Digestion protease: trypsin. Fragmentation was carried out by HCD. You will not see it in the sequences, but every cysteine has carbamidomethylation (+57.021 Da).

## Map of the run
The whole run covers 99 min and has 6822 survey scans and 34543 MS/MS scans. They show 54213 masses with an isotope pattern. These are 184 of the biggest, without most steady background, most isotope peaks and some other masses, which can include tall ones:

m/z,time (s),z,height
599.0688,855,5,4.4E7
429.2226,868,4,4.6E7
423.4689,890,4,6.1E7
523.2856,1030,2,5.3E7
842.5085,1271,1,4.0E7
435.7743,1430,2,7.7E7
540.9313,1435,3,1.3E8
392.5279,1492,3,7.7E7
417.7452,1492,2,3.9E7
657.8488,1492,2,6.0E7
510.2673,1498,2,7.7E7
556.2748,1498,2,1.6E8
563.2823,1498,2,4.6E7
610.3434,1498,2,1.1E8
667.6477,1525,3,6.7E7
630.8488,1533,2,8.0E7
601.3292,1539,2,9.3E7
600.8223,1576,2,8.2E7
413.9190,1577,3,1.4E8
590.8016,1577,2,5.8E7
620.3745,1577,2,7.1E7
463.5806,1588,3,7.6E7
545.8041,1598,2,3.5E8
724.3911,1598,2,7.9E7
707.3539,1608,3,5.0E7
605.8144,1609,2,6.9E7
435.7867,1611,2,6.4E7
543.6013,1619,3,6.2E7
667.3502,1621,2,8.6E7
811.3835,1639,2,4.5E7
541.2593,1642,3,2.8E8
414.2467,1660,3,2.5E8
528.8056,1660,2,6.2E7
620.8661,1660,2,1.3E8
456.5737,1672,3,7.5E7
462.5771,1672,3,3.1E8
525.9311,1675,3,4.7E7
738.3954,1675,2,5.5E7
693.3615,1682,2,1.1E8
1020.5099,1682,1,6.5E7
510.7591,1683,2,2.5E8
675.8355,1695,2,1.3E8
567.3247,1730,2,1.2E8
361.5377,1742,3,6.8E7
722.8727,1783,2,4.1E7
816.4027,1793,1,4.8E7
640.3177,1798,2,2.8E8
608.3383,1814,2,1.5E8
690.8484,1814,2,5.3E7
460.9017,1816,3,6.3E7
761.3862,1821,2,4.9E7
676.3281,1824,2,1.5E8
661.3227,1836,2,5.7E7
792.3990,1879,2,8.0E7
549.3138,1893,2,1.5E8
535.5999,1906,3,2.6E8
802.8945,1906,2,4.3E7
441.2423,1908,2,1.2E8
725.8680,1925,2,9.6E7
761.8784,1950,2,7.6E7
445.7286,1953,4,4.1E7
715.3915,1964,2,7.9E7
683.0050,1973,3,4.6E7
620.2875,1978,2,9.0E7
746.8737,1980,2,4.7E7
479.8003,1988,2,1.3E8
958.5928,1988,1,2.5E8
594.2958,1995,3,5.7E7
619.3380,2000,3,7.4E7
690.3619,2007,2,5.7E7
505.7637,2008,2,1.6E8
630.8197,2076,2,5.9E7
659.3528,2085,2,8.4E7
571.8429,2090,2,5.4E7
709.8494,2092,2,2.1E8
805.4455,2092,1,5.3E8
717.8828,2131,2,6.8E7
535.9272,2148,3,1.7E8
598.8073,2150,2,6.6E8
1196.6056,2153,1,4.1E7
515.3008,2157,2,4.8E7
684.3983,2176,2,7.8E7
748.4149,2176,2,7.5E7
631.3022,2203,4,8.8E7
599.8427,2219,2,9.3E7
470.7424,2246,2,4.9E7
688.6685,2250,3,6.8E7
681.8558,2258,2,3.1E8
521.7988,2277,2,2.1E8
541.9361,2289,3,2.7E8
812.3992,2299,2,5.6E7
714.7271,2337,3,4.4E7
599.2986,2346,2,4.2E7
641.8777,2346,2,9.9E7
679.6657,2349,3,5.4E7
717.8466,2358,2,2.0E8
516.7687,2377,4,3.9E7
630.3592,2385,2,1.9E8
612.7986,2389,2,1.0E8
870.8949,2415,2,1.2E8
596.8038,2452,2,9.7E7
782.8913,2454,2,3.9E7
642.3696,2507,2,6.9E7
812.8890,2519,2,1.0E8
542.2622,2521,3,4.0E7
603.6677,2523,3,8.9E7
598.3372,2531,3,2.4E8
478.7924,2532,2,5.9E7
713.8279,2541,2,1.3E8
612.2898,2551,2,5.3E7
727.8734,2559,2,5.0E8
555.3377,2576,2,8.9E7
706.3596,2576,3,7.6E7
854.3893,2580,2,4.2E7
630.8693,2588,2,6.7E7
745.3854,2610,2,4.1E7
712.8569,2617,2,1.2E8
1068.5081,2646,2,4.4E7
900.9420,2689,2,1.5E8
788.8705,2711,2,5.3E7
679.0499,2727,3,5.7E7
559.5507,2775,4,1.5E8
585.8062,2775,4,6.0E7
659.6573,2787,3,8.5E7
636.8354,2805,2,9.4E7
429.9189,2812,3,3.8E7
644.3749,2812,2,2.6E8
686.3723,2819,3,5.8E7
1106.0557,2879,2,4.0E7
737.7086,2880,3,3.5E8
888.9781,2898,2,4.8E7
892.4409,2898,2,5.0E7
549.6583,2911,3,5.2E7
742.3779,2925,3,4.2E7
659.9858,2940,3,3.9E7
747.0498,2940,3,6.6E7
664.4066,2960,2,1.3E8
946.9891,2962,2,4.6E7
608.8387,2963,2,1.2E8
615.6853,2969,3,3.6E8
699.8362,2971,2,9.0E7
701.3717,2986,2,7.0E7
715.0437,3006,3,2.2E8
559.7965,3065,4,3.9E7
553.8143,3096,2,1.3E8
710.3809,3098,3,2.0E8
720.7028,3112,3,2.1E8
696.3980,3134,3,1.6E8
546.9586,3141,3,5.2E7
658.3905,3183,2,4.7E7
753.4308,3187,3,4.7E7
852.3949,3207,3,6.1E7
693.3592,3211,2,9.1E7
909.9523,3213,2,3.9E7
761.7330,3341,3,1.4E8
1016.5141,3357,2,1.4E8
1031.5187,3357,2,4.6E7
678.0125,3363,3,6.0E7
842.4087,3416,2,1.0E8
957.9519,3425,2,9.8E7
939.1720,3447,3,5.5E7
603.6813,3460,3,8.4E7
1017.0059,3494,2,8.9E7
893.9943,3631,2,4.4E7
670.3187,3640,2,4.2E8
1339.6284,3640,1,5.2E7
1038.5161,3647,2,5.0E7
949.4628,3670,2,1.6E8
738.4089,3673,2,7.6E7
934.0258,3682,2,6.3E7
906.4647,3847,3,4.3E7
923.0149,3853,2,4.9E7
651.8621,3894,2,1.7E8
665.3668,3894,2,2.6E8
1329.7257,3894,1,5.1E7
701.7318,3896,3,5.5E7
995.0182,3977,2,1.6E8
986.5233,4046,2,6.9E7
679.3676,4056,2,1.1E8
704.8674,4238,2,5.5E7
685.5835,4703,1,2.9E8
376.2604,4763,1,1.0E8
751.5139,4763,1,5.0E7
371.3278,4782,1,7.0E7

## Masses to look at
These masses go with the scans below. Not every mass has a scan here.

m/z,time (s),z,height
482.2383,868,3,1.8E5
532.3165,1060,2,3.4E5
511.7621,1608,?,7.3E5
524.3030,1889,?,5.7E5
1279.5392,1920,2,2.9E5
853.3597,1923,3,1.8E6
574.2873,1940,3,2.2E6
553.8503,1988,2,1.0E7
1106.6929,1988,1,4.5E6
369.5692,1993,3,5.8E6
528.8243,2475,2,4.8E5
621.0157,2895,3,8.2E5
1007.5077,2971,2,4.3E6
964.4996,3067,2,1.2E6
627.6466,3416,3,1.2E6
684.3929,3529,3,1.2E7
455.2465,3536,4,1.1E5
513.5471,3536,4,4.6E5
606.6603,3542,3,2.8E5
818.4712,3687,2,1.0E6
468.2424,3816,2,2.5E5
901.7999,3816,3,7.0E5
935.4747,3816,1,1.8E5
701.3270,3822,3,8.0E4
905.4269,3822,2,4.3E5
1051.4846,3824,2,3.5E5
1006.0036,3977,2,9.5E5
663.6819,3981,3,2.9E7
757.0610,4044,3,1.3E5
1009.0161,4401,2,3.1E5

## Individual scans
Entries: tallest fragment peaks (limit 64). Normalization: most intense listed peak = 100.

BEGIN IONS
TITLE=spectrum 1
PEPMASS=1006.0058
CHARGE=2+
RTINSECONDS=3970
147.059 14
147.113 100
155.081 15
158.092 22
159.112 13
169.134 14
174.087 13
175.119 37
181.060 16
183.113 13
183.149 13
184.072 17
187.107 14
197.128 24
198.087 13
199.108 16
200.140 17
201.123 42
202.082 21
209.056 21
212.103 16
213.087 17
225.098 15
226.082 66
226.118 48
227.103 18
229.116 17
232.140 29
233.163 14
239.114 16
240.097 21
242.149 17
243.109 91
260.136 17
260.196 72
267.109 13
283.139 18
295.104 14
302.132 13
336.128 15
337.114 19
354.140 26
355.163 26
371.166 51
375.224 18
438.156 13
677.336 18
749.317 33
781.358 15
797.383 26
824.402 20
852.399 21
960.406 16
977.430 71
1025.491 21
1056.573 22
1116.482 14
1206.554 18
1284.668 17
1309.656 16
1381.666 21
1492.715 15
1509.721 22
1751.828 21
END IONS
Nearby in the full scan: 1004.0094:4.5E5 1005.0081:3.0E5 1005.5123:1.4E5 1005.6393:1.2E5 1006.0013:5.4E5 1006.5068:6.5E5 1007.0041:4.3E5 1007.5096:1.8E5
Peak identities:
147.113 → y1 +K
260.196 → y2 +L
375.224 → y3 +D
243.109 → b2 +NQ
371.166 → b3 +Q
977.430 → b8
1751.828 → b15
225.098 → b2-H2O
226.082 → b2-NH3
354.140 → b3-NH3
960.406 → b8-NH3
302.132 → int SVD
Peptide matches:
* NQQLQDLDLFVNSVDLK, carrying a sodium ion in place of a proton (+21.982 Da) at an undetermined site - 20%
* NQQLQDLDIFVNSVDIK and a sodium ion in place of a proton (+21.982 Da), position not fixed by the fragments - 20%
These differ only by I and L, which have the same mass.

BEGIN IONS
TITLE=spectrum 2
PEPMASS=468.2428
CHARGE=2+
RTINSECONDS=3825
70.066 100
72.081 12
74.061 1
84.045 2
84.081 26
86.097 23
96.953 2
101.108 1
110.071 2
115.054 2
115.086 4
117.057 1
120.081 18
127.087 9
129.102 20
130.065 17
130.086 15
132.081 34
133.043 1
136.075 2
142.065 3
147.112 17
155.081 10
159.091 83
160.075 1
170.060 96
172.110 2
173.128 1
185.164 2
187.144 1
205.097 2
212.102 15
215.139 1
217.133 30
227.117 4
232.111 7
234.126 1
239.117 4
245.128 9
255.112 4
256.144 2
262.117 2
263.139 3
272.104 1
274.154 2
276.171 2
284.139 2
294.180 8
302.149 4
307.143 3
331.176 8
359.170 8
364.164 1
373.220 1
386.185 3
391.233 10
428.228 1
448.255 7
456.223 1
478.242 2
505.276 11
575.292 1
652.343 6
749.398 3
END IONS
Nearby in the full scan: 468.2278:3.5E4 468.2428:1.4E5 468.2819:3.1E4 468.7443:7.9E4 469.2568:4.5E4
Peak identities:
147.112 → y1 +K
294.180 → y2 +F
391.233 → y3 +P
448.255 → y4 +G
505.276 → y5 +G
652.343 → y6 +F
749.398 → y7 +P
284.139 → b2 +WP
129.102 → y1-H2O
130.086 → y1-NH3
276.171 → y2-H2O
373.220 → y3-H2O
256.144 → a2
127.087 → int GP-CO
155.081 → int GP
205.097 → int FG
212.102 → int GGP
217.133 → int PF-CO
245.128 → int PF
262.117 → int FGG
302.149 → int PFG
359.170 → int PFGG
456.223 → int PFGGP
70.066 → immonium P
84.081 → immonium K-NH3
101.108 → immonium K
120.081 → immonium F
159.091 → immonium W
Peptide matches:
* WPFGGPFK - 98%

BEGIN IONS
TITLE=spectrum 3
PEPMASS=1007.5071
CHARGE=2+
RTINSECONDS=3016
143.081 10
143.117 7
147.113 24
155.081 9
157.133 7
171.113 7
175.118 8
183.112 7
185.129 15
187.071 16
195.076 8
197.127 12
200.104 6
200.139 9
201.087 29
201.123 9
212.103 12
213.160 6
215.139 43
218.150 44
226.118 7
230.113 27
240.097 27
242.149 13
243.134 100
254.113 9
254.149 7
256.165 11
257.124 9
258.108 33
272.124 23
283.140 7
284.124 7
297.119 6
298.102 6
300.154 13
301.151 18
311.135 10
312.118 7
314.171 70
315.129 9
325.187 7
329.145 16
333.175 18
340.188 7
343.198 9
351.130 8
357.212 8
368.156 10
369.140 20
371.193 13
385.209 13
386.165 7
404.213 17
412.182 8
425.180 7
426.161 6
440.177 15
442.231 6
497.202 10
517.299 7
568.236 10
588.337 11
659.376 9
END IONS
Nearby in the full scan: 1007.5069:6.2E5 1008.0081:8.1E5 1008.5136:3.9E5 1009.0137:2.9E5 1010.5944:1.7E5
Peak identities: no assignments
Peptide matches: none found

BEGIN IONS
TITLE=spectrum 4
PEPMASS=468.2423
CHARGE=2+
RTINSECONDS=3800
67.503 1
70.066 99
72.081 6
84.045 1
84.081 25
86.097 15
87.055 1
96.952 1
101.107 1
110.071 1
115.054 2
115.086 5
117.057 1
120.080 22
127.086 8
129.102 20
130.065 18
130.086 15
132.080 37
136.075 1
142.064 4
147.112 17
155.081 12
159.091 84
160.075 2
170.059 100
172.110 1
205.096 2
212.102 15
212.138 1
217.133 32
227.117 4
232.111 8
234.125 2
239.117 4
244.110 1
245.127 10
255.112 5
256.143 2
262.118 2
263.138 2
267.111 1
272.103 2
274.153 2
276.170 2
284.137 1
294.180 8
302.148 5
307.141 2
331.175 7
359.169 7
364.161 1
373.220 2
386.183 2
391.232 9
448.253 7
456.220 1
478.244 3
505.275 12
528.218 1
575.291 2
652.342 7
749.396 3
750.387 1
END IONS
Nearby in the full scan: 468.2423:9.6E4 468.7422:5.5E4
The same precursor as scan 2 and at about the same time. Shared peaks include scan 2's b2, y1, y2, y3, y4, y5, y6 and y7.
Peak identities:
147.112 → y1 +K
294.180 → y2 +F
391.232 → y3 +P
448.253 → y4 +G
505.275 → y5 +G
652.342 → y6 +F
749.396 → y7 +P
284.137 → b2 +WP
129.102 → y1-H2O
130.086 → y1-NH3
276.170 → y2-H2O
373.220 → y3-H2O
256.143 → a2
127.086 → int GP-CO
155.081 → int GP
205.096 → int FG
212.102 → int GGP
217.133 → int PF-CO
245.127 → int PF
262.118 → int FGG
302.148 → int PFG
359.169 → int PFGG
456.220 → int PFGGP
70.066 → immonium P
84.081 → immonium K-NH3
101.107 → immonium K
120.080 → immonium F
159.091 → immonium W
Peptide matches:
* WPFGGPFK - 98%

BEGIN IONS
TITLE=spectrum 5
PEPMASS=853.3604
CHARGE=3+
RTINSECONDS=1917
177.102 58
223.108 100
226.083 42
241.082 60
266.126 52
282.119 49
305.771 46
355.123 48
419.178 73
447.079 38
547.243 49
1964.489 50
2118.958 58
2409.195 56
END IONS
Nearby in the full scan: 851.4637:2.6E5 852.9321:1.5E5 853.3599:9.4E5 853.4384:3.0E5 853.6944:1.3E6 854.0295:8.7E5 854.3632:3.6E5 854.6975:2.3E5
Peak identities:
223.108 → y2 +GF
282.119 → b3 +SGH
419.178 → b4 +H
547.243 → b5 +Q
Peptide matches:
* SGHHQQEEESEEQNEGNSVLSGF - 60%

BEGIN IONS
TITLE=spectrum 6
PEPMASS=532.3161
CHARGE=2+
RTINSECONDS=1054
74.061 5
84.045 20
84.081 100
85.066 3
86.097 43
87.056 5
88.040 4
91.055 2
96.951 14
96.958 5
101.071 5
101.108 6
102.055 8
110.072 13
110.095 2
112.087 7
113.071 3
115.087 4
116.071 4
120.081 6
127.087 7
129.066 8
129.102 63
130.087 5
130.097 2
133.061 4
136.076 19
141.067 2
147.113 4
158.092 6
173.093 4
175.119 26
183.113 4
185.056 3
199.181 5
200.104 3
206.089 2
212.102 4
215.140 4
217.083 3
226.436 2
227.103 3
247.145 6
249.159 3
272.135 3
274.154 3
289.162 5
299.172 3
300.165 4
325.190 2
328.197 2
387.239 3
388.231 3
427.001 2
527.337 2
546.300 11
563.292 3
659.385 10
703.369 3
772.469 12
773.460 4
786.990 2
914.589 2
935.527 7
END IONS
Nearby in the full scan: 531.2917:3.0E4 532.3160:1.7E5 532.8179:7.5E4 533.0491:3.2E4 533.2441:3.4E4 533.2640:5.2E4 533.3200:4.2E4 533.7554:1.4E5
Peak identities:
175.119 → y1 +R
388.231 → y4 +AAA
546.300 → y6 +GT
659.385 → y7 +L
772.469 → y8 +L
935.527 → y9 +Y
158.092 → y1-NH3
300.165 → y3-NH3
274.154 → b2-H2O
387.239 → b3-H2O
101.108 → a1
74.061 → immonium T
84.081 → immonium K-NH3
86.097 → immonium L/I
112.087 → immonium R-NH3
136.076 → immonium Y
Peptide matches:
* KYLLGTAAAR - 99%

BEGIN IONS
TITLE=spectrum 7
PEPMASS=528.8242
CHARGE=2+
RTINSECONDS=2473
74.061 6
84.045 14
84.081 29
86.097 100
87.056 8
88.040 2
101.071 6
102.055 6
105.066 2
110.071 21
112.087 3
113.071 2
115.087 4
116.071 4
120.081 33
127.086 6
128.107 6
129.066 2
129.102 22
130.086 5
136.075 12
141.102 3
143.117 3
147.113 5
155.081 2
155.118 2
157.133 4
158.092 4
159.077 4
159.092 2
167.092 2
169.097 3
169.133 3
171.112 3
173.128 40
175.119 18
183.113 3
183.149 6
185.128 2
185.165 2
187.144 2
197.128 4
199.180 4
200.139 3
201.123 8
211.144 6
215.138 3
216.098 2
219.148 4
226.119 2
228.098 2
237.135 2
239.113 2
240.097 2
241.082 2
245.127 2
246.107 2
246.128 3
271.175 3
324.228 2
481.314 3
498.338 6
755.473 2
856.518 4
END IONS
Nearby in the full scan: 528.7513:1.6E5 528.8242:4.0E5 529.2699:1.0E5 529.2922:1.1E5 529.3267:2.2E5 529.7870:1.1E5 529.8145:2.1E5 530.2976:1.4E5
Peak identities:
175.119 → y1 +R
498.338 → y4 +PLI
755.473 → y7 +GSL
856.518 → y8 +T
201.123 → b2 +SI
158.092 → y1-NH3
271.175 → y2-NH3
481.314 → y4-NH3
183.113 → b2-H2O
173.128 → a2
159.077 → int TG
183.149 → int LP-CO
187.144 → int IT-CO
197.128 → int IT-H2O
211.144 → int LP
215.138 → int IT
228.098 → int TGS-H2O
246.107 → int TGS
324.228 → int LPL
74.061 → immonium T
86.097 → immonium L/I
112.087 → immonium R-NH3
Peptide matches:
* SITGSLPLIR - 45%

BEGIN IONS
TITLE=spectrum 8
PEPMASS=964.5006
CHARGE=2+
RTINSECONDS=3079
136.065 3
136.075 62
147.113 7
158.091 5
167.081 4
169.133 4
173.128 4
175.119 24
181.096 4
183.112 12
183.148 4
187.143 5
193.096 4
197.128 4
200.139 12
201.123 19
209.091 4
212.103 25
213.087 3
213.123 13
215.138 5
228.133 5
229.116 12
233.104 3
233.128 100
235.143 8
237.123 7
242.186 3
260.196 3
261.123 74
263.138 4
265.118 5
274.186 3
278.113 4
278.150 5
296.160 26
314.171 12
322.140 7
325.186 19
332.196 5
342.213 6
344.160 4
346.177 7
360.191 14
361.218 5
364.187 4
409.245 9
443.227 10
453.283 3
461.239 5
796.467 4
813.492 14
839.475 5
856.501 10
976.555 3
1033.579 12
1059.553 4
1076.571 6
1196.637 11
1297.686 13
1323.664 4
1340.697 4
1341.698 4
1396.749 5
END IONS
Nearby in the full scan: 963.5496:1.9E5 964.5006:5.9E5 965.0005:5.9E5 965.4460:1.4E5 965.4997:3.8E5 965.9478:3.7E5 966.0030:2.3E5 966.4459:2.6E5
Peak identities: no assignments
Peptide matches: unknown

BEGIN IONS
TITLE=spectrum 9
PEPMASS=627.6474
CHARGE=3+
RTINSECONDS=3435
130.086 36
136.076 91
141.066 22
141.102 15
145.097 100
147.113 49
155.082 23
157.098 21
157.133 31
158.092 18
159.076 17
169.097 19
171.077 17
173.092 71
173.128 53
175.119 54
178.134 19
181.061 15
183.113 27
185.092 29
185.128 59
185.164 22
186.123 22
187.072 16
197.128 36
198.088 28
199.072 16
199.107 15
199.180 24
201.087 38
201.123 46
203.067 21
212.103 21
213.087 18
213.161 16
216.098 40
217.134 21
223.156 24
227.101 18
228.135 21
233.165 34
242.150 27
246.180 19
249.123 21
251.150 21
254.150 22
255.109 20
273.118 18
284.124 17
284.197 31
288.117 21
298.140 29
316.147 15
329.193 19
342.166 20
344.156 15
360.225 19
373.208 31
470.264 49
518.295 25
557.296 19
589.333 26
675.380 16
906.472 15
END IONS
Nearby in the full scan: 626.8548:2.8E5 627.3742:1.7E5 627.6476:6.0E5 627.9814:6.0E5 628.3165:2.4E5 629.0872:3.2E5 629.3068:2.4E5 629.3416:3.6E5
Peak identities:
147.113 → y1 +K
246.180 → y2 +V
360.225 → y3 +N
518.295 → y5 +GT
589.333 → y6 +A
173.092 → b2 +TA
288.117 → b3 +D
130.086 → y1-NH3
155.082 → b2-H2O
145.097 → a2
255.109 → int GTN-H2O
273.118 → int GTN
344.156 → int AGTN
Peptide matches:
* TADSLAEFINTEAGTNVK - 75%

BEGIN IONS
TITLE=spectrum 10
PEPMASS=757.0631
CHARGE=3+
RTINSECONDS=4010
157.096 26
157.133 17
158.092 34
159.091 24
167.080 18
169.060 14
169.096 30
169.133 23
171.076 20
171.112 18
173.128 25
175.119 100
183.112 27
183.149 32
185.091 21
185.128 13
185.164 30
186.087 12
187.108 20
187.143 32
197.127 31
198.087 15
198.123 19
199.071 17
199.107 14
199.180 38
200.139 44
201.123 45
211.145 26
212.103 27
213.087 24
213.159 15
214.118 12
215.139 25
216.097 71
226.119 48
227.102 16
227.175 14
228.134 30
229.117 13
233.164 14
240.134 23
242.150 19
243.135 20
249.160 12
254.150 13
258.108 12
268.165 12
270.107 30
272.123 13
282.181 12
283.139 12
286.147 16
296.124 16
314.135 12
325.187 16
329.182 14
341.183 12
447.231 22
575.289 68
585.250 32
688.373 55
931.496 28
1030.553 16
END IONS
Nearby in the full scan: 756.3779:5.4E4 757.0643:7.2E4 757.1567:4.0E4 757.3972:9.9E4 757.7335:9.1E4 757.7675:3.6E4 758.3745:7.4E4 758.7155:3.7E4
Peak identities:
175.119 → y1 +R
447.231 → y4 +GSQ
575.289 → y6 +GA
688.373 → y7 +L
931.496 → y10 +GSV
216.097 → b2 +TN
329.182 → b3 +L
158.092 → y1-NH3
286.147 → y2-NH3
198.087 → b2-H2O
199.071 → b2-NH3
186.087 → int GAG
242.150 → int LGA
272.123 → int VGD
296.124 → int PSE-H2O
314.135 → int PSE
325.187 → int LNP
585.250 → int PSEVGD
Peptide matches:
* TNLNPSEVGDIVVGSVLGAGSQR - 90%

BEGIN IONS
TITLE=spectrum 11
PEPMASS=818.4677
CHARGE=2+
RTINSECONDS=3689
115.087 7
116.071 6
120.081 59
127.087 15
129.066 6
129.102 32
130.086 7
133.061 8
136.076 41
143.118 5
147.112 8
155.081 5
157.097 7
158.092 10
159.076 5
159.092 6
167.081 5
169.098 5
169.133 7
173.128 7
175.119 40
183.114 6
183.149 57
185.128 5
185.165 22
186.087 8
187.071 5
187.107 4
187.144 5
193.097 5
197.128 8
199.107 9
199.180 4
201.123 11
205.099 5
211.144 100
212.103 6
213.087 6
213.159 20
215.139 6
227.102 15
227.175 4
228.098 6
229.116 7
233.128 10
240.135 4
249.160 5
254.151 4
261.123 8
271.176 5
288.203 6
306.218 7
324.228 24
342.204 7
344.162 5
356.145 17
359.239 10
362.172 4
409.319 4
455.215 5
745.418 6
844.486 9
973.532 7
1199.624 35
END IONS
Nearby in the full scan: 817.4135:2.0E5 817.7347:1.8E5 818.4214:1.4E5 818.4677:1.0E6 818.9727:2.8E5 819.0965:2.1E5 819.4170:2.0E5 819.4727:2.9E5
Peak identities:
175.119 → y1 +R
288.203 → y2 +L
359.239 → y3 +A
745.418 → y7
844.486 → y8 +V
973.532 → y9 +E
1199.624 → y11 +PE
211.144 → b2 +LP
324.228 → b3 +L
158.092 → y1-NH3
271.176 → y2-NH3
306.218 → b3-H2O
183.149 → a2
356.145 → int PEE
455.215 → int PEEV
Peptide matches:
* LPLLPEEVTGVEALR - 99%

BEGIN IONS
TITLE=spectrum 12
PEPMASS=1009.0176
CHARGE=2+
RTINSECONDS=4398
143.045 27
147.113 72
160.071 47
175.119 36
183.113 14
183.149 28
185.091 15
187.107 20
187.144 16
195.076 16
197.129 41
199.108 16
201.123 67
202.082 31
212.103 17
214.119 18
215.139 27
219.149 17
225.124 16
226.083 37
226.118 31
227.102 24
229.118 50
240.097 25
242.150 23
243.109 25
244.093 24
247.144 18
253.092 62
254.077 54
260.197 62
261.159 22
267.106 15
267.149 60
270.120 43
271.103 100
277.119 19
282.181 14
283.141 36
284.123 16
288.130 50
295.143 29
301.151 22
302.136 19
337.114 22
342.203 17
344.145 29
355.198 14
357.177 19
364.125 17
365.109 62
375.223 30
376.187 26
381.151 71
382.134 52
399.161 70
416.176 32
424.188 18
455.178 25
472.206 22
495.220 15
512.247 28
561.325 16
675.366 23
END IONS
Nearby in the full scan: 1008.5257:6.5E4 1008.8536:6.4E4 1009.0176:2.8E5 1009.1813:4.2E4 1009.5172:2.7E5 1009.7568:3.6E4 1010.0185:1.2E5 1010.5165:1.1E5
Peak identities:
147.113 → y1 +K
260.197 → y2 +L
375.223 → y3 +D
561.325 → y5 +SV
675.366 → y6 +N
143.045 → b1 +[+27.9949]-N
271.103 → b2 +Q
399.161 → b3 +Q
512.247 → b4 +L
253.092 → b2-H2O
254.077 → b2-NH3
381.151 → b3-H2O
382.134 → b3-NH3
495.220 → b4-NH3
243.109 → a2
283.141 → int VNS-H2O
284.123 → int SVD-H2O
301.151 → int VNS
302.136 → int SVD
342.203 → int LDL
344.145 → int DLD
357.177 → int LQD
376.187 → int DLF
416.176 → int NSVD
472.206 → int QDLD
Peptide matches:
* [+27.9949]-NQQLQDLDLFVNSVDLK - 45%
* [+27.9949]-NQQLQDLDIFVNSVDIK - 45%
These differ only by I and L, which have the same mass.

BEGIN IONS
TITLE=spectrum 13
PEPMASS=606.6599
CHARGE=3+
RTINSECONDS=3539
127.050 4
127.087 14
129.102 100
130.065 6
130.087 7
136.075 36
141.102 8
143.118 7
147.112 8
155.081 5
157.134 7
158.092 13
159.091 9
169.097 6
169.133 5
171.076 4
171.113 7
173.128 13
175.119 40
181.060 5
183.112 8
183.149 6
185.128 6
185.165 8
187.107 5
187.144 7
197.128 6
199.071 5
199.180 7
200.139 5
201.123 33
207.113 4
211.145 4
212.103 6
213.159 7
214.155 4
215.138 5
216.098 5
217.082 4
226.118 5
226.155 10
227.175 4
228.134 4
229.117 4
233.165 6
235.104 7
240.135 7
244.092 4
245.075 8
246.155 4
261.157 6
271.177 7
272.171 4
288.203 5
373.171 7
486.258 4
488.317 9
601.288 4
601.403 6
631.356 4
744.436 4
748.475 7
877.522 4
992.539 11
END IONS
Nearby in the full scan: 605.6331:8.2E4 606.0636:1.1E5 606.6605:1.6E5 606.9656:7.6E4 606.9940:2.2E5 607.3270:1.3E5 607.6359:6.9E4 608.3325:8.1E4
Peak identities:
175.119 → y1 +R
288.203 → y2 +L
488.317 → y4 +SL
601.403 → y5 +L
748.475 → y6 +F
877.522 → y7 +E
992.539 → y8 +D
229.117 → b2 +DL
486.258 → b4 +KE
601.288 → b5 +D
158.092 → y1-NH3
271.177 → y2-NH3
201.123 → a2
373.171 → int KED
Peptide matches:
* DLKEDPKDEFLSLLR - 99%

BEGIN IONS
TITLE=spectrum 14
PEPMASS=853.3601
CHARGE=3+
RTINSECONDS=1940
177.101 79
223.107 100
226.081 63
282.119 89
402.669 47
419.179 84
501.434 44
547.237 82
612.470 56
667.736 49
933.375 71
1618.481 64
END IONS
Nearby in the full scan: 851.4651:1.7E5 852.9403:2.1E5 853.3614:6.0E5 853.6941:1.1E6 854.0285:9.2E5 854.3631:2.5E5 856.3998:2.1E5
Peak identities:
223.107 → y2 +GF
282.119 → b3 +SGH
419.179 → b4 +H
547.237 → b5 +Q
402.669 → b7²⁺ +QE
933.375 → b8 +E
Peptide matches:
* SGHHQQEEESEEQNEGNSVLSGF - 90%

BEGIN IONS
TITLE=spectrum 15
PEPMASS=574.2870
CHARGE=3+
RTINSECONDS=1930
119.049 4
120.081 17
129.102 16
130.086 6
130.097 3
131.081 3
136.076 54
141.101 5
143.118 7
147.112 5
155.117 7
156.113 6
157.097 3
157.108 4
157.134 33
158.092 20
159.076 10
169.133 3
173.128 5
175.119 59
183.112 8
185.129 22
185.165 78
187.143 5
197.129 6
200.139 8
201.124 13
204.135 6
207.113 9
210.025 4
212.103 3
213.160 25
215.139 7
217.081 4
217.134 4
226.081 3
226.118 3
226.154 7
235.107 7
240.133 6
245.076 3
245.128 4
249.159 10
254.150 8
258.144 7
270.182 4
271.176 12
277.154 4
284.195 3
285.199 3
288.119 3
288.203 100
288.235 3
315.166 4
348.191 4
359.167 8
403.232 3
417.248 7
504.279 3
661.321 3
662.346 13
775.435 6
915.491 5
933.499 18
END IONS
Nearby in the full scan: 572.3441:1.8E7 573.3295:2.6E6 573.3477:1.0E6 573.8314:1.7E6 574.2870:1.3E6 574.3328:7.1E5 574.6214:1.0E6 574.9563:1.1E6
Peak identities:
175.119 → y1 +R
288.203 → y2 +L
417.248 → y3 +E
661.321 → y5 +ED
185.129 → b2 +IA
348.191 → b3 +Y
157.108 → y1-H2O
158.092 → y1-NH3
271.176 → y2-NH3
157.134 → a2
185.165 → int LV-CO
207.113 → int AY-CO
213.160 → int LV
217.081 → int DE-CO
235.107 → int AY
245.076 → int DE
249.159 → int YL-CO
277.154 → int YL
136.076 → immonium Y
Peptide matches:
* IAYLVNRDDEDELR - 50%

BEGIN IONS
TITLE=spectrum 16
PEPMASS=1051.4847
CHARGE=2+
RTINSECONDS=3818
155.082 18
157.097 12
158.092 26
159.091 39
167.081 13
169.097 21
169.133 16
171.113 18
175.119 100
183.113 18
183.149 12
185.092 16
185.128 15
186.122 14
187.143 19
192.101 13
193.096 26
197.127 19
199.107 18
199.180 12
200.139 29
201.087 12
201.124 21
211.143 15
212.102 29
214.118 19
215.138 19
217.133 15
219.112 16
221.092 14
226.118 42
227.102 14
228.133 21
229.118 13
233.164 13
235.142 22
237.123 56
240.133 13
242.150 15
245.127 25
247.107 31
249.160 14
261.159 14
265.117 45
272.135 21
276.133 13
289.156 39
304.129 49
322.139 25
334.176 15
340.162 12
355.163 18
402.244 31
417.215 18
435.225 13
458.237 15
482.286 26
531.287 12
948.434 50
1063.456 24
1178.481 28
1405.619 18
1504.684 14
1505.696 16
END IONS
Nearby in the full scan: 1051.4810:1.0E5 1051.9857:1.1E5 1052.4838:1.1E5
Peak identities:
175.119 → y1 +R
402.244 → y3 +LN
531.287 → y4 +E
948.434 → y7 +CWA
1063.456 → y8 +D
1178.481 → y9 +D
1405.619 → y11 +NI
1504.684 → y12 +V
171.113 → b2 +LG
334.176 → b3 +Y
435.225 → b4 +T
158.092 → y1-NH3
272.135 → y2-NH3
417.215 → b4-H2O
304.129 → int GYT-H2O
322.139 → int GYT
159.091 → immonium W
1505.696 → y12 isotope
Peptide matches:
* LGYTYVNIDDCWAELNR - 99%

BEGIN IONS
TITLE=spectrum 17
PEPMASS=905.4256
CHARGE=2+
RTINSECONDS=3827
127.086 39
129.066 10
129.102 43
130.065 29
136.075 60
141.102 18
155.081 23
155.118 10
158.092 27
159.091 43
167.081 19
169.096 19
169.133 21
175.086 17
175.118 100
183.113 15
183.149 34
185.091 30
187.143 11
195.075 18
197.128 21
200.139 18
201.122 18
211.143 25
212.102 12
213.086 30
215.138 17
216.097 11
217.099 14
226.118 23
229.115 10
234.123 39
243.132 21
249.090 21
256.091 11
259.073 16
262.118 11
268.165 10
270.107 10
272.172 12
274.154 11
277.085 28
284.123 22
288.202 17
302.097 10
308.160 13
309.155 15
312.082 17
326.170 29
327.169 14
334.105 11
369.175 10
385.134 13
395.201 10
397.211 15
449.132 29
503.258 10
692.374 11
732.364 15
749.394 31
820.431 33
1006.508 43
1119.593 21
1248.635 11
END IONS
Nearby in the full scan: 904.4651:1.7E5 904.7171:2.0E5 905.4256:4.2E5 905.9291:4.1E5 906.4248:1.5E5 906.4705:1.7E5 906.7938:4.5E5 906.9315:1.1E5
Peak identities:
175.118 → y1 +R
395.201 → y3 +GY
692.374 → y6 +PLS
749.394 → y7 +G
820.431 → y8 +A
1006.508 → y9 +W
1119.593 → y10 +I
1248.635 → y11 +E
277.085 → b2 +M[+15.9949]E
334.105 → b3 +G
449.132 → b4 +D
158.092 → y1-NH3
732.364 → y7-NH3
213.086 → b2-CH4SO
259.073 → b2-H2O
270.107 → b3-CH4SO
385.134 → b4-CH4SO
249.090 → a2
226.118 → int AGP
268.165 → int GPL
302.097 → int EGD
136.075 → immonium Y
159.091 → immonium W
Peptide matches:
* M[+15.9949]EGDLEIWAGPLSGYR - 99%

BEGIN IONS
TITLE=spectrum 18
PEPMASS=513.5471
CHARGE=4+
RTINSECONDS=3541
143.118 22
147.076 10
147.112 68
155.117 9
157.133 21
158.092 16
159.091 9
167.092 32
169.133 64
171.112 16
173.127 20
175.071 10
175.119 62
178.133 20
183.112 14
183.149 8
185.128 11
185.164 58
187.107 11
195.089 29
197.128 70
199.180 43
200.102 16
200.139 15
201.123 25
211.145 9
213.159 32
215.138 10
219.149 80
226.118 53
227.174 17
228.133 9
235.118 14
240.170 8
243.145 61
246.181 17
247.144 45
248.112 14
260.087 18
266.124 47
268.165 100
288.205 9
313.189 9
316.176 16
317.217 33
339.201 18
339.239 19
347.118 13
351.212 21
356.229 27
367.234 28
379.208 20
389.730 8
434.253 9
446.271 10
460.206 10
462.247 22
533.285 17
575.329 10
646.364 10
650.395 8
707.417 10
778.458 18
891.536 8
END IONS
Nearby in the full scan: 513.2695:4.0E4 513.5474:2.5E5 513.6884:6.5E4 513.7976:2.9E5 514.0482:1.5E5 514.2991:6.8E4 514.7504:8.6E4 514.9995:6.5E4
Peak identities:
147.112 → y1 +K
246.181 → y2 +V
317.217 → y3 +A
650.395 → y6 +HPV
707.417 → y7 +G
778.458 → y8 +A
389.730 → y8²⁺
891.536 → y9 +L
446.271 → y9²⁺
243.145 → b2 +AK[+43.0058]
356.229 → b3 +L
226.118 → b2-NH3
339.201 → b3-NH3
260.087 → int SGD
266.124 → int AGH
268.165 → int PVA
347.118 → int SSGD
367.234 → int PVAV
379.208 → int LAGH
Peptide matches:
* AK[+43.0058]LSSGDVFVILAGHPVAVK - 30%
* [+43.0058]-AKLSSGDVFVILAGHPVAVK - 10%
Positional isomers that this scan does not fully resolve.

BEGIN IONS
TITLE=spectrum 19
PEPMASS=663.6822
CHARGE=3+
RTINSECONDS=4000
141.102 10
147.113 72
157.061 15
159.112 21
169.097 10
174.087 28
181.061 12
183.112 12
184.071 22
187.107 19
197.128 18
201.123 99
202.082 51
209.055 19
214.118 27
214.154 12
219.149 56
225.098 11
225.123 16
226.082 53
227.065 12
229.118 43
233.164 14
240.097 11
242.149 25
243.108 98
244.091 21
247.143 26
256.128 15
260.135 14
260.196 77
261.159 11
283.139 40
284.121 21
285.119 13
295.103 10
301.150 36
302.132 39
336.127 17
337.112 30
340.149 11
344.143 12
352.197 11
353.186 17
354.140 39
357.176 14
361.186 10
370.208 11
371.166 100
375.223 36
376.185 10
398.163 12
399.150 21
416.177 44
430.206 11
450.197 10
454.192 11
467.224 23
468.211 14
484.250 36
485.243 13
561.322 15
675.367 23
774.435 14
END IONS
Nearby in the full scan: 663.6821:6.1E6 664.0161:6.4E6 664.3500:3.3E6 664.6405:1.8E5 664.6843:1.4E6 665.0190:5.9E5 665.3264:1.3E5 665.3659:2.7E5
Peak identities:
147.113 → y1 +K
260.196 → y2 +I
375.223 → y3 +D
561.322 → y5 +SV
675.367 → y6 +N
774.435 → y7 +V
243.108 → b2 +NQ
371.166 → b3 +Q
484.250 → b4 +L
225.098 → b2-H2O
226.082 → b2-NH3
354.140 → b3-NH3
467.224 → b4-NH3
283.139 → int VNS-H2O
284.121 → int SVD-H2O
301.150 → int VNS
302.132 → int SVD
344.143 → int DLD
357.176 → int LQD
361.186 → int FVN
370.208 → int QQL
376.185 → int DIF
416.177 → int NSVD
Peptide matches:
* NQQLQDLDIFVNSVDIK - 80%
* NQQLQDLDLFVNSVDLK - 15%
These differ only by I and L, which have the same mass.

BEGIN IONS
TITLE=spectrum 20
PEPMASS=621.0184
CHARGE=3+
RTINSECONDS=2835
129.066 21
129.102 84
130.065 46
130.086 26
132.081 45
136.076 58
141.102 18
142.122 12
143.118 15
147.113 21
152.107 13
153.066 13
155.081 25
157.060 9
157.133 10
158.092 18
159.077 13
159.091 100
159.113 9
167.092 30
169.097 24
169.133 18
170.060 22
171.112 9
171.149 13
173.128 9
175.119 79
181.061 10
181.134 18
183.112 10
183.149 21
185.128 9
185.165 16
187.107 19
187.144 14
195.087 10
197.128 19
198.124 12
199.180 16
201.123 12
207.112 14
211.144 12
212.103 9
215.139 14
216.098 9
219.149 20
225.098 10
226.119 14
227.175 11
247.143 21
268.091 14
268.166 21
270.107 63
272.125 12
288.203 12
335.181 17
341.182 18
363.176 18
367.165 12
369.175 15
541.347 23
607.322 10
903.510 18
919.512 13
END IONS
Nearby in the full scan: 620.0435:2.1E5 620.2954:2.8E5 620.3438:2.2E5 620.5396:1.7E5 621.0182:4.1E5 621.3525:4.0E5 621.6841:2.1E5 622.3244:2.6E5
Peak identities: no assignments
Peptide matches: none found

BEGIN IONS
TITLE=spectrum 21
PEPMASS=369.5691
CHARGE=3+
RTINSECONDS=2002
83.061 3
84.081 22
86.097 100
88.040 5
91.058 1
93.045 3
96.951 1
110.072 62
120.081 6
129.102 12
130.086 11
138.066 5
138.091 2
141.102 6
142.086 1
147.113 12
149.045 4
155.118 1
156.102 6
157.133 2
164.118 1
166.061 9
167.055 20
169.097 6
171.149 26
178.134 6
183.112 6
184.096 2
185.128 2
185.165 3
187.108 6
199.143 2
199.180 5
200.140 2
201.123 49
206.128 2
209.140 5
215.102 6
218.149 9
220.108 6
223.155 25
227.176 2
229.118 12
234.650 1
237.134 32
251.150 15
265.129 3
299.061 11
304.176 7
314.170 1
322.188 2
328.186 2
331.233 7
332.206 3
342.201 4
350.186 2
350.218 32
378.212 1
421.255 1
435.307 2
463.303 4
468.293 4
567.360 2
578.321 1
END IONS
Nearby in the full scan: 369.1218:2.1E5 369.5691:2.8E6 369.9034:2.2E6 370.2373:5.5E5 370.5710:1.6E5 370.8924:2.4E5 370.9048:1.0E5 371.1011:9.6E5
Peak identities:
147.113 → y1 +K
218.149 → y2 +A
331.233 → y3 +I
468.293 → y4 +H
234.650 → y4²⁺
567.360 → y5 +V
199.143 → b2 +VV
314.170 → b3 +D
129.102 → y1-H2O
130.086 → y1-NH3
200.140 → y2-H2O
201.123 → y2-NH3
171.149 → a2
157.133 → int IA-CO
185.128 → int IA
187.108 → int VD-CO
199.180 → int LI-CO
209.140 → int VH-CO
215.102 → int VD
223.155 → int HI-CO
227.176 → int LI
229.118 → int DL
237.134 → int VH
251.150 → int HI
322.188 → int HIA
328.186 → int VDL
342.201 → int DLI
350.218 → int IVH
421.255 → int VHIA
463.303 → int LIVH
84.081 → immonium K-NH3
86.097 → immonium L/I
88.040 → immonium D
110.072 → immonium H
Peptide matches:
* VVDLIVHIAK - 99%

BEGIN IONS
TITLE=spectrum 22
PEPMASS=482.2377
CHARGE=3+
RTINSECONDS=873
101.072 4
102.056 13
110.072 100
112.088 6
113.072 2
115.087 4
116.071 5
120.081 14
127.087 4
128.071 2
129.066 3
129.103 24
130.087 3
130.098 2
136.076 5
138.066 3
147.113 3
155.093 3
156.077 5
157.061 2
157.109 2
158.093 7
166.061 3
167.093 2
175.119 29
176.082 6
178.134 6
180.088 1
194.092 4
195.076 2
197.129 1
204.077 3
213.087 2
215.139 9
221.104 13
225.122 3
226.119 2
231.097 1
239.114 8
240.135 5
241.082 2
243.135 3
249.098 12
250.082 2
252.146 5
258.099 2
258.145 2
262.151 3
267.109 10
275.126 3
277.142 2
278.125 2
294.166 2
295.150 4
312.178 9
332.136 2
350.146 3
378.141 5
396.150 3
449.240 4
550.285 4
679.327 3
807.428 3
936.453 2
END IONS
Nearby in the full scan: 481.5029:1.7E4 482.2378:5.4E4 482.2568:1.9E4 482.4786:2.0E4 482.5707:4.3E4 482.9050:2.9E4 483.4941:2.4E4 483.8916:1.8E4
Peak identities:
175.119 → y1 +R
312.178 → y2 +H
449.240 → y3 +H
225.122 → y3²⁺
550.285 → y4 +T
679.327 → y5 +E
807.428 → y6 +K
243.135 → b2 +LE
157.109 → y1-H2O
158.093 → y1-NH3
294.166 → y2-H2O
295.150 → y2-NH3
215.139 → a2
213.087 → int ET-H2O
221.104 → int TH-H2O
231.097 → int ET
239.114 → int TH
240.135 → int EK-H2O
249.098 → int EH-H2O
258.145 → int EK
267.109 → int EH
275.126 → int HH
378.141 → int EEH-H2O
396.150 → int EEH
102.056 → immonium E
110.072 → immonium H
112.088 → immonium R-NH3
Peptide matches:
* LEEHEKETHHR - 99%

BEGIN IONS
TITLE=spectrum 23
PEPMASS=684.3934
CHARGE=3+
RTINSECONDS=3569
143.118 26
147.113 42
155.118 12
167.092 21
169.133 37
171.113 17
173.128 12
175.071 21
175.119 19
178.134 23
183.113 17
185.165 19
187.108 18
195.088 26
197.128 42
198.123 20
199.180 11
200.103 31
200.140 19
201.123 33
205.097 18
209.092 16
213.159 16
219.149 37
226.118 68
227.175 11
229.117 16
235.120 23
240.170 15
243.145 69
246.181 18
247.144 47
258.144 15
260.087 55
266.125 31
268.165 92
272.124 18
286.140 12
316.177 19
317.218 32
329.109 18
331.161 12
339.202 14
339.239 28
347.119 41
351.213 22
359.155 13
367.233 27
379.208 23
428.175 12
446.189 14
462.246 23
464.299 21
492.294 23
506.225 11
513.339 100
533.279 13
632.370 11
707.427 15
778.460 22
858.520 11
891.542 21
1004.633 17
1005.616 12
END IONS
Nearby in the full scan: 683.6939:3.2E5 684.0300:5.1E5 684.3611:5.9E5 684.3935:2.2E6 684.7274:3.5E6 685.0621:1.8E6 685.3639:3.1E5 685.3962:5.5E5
Peak identities:
147.113 → y1 +K
246.181 → y2 +V
317.218 → y3 +A
513.339 → y5 +PV
707.427 → y7 +GH
778.460 → y8 +A
891.542 → y9 +L
1004.633 → y10 +I
243.145 → b2 +AK[+43.0058]
226.118 → b2-NH3
339.202 → b3-NH3
260.087 → int SGD
266.125 → int AGH
268.165 → int PVA
272.124 → int GDV
347.119 → int SSGD
359.155 → int SGDV
367.233 → int PVAV
379.208 → int LAGH
Peptide matches:
* AK[+43.0058]LSSGDVFVILAGHPVAVK - 40%

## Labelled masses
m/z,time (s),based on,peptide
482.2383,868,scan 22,LEEHEKETHHR
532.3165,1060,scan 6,KYLLGTAAAR
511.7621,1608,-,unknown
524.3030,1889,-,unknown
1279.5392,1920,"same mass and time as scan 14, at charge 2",SGHHQQEEESEEQNEGNSVLSGF
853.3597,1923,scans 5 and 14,SGHHQQEEESEEQNEGNSVLSGF
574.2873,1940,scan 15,IAYLVNRDDEDELR (only a guess)
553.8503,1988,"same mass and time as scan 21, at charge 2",VVDLIVHIAK
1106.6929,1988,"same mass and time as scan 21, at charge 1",VVDLIVHIAK
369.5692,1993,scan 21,VVDLIVHIAK
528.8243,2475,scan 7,SITGSLPLIR (only a guess)
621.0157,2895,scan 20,unknown
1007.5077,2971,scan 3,unknown
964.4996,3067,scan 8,unknown
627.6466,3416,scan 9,TADSLAEFINTEAGTNVK (uncertain)
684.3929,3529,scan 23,AK[+43.0058]LSSGDVFVILAGHPVAVK (only a guess)
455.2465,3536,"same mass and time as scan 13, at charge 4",DLKEDPKDEFLSLLR
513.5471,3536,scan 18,AK[+43.0058]LSSGDVFVILAGHPVAVK (only a guess)
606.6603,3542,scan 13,DLKEDPKDEFLSLLR
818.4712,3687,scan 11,LPLLPEEVTGVEALR
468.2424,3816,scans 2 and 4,WPFGGPFK
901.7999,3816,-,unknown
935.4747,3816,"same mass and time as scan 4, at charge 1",WPFGGPFK
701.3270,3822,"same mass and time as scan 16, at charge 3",LGYTYVNIDDCWAELNR
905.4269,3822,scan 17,M[+15.9949]EGDLEIWAGPLSGYR
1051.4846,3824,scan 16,LGYTYVNIDDCWAELNR
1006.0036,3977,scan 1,"NQQLQDLDLFVNSVDLK and a sodium ion in place of a proton (+21.982 Da), position not fixed by the fragments (only a guess)"
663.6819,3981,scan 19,NQQLQDLDIFVNSVDIK (I or L uncertain)
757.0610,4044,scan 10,TNLNPSEVGDIVVGSVLGAGSQR
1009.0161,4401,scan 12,[+27.9949]-NQQLQDLDLFVNSVDLK (I or L uncertain)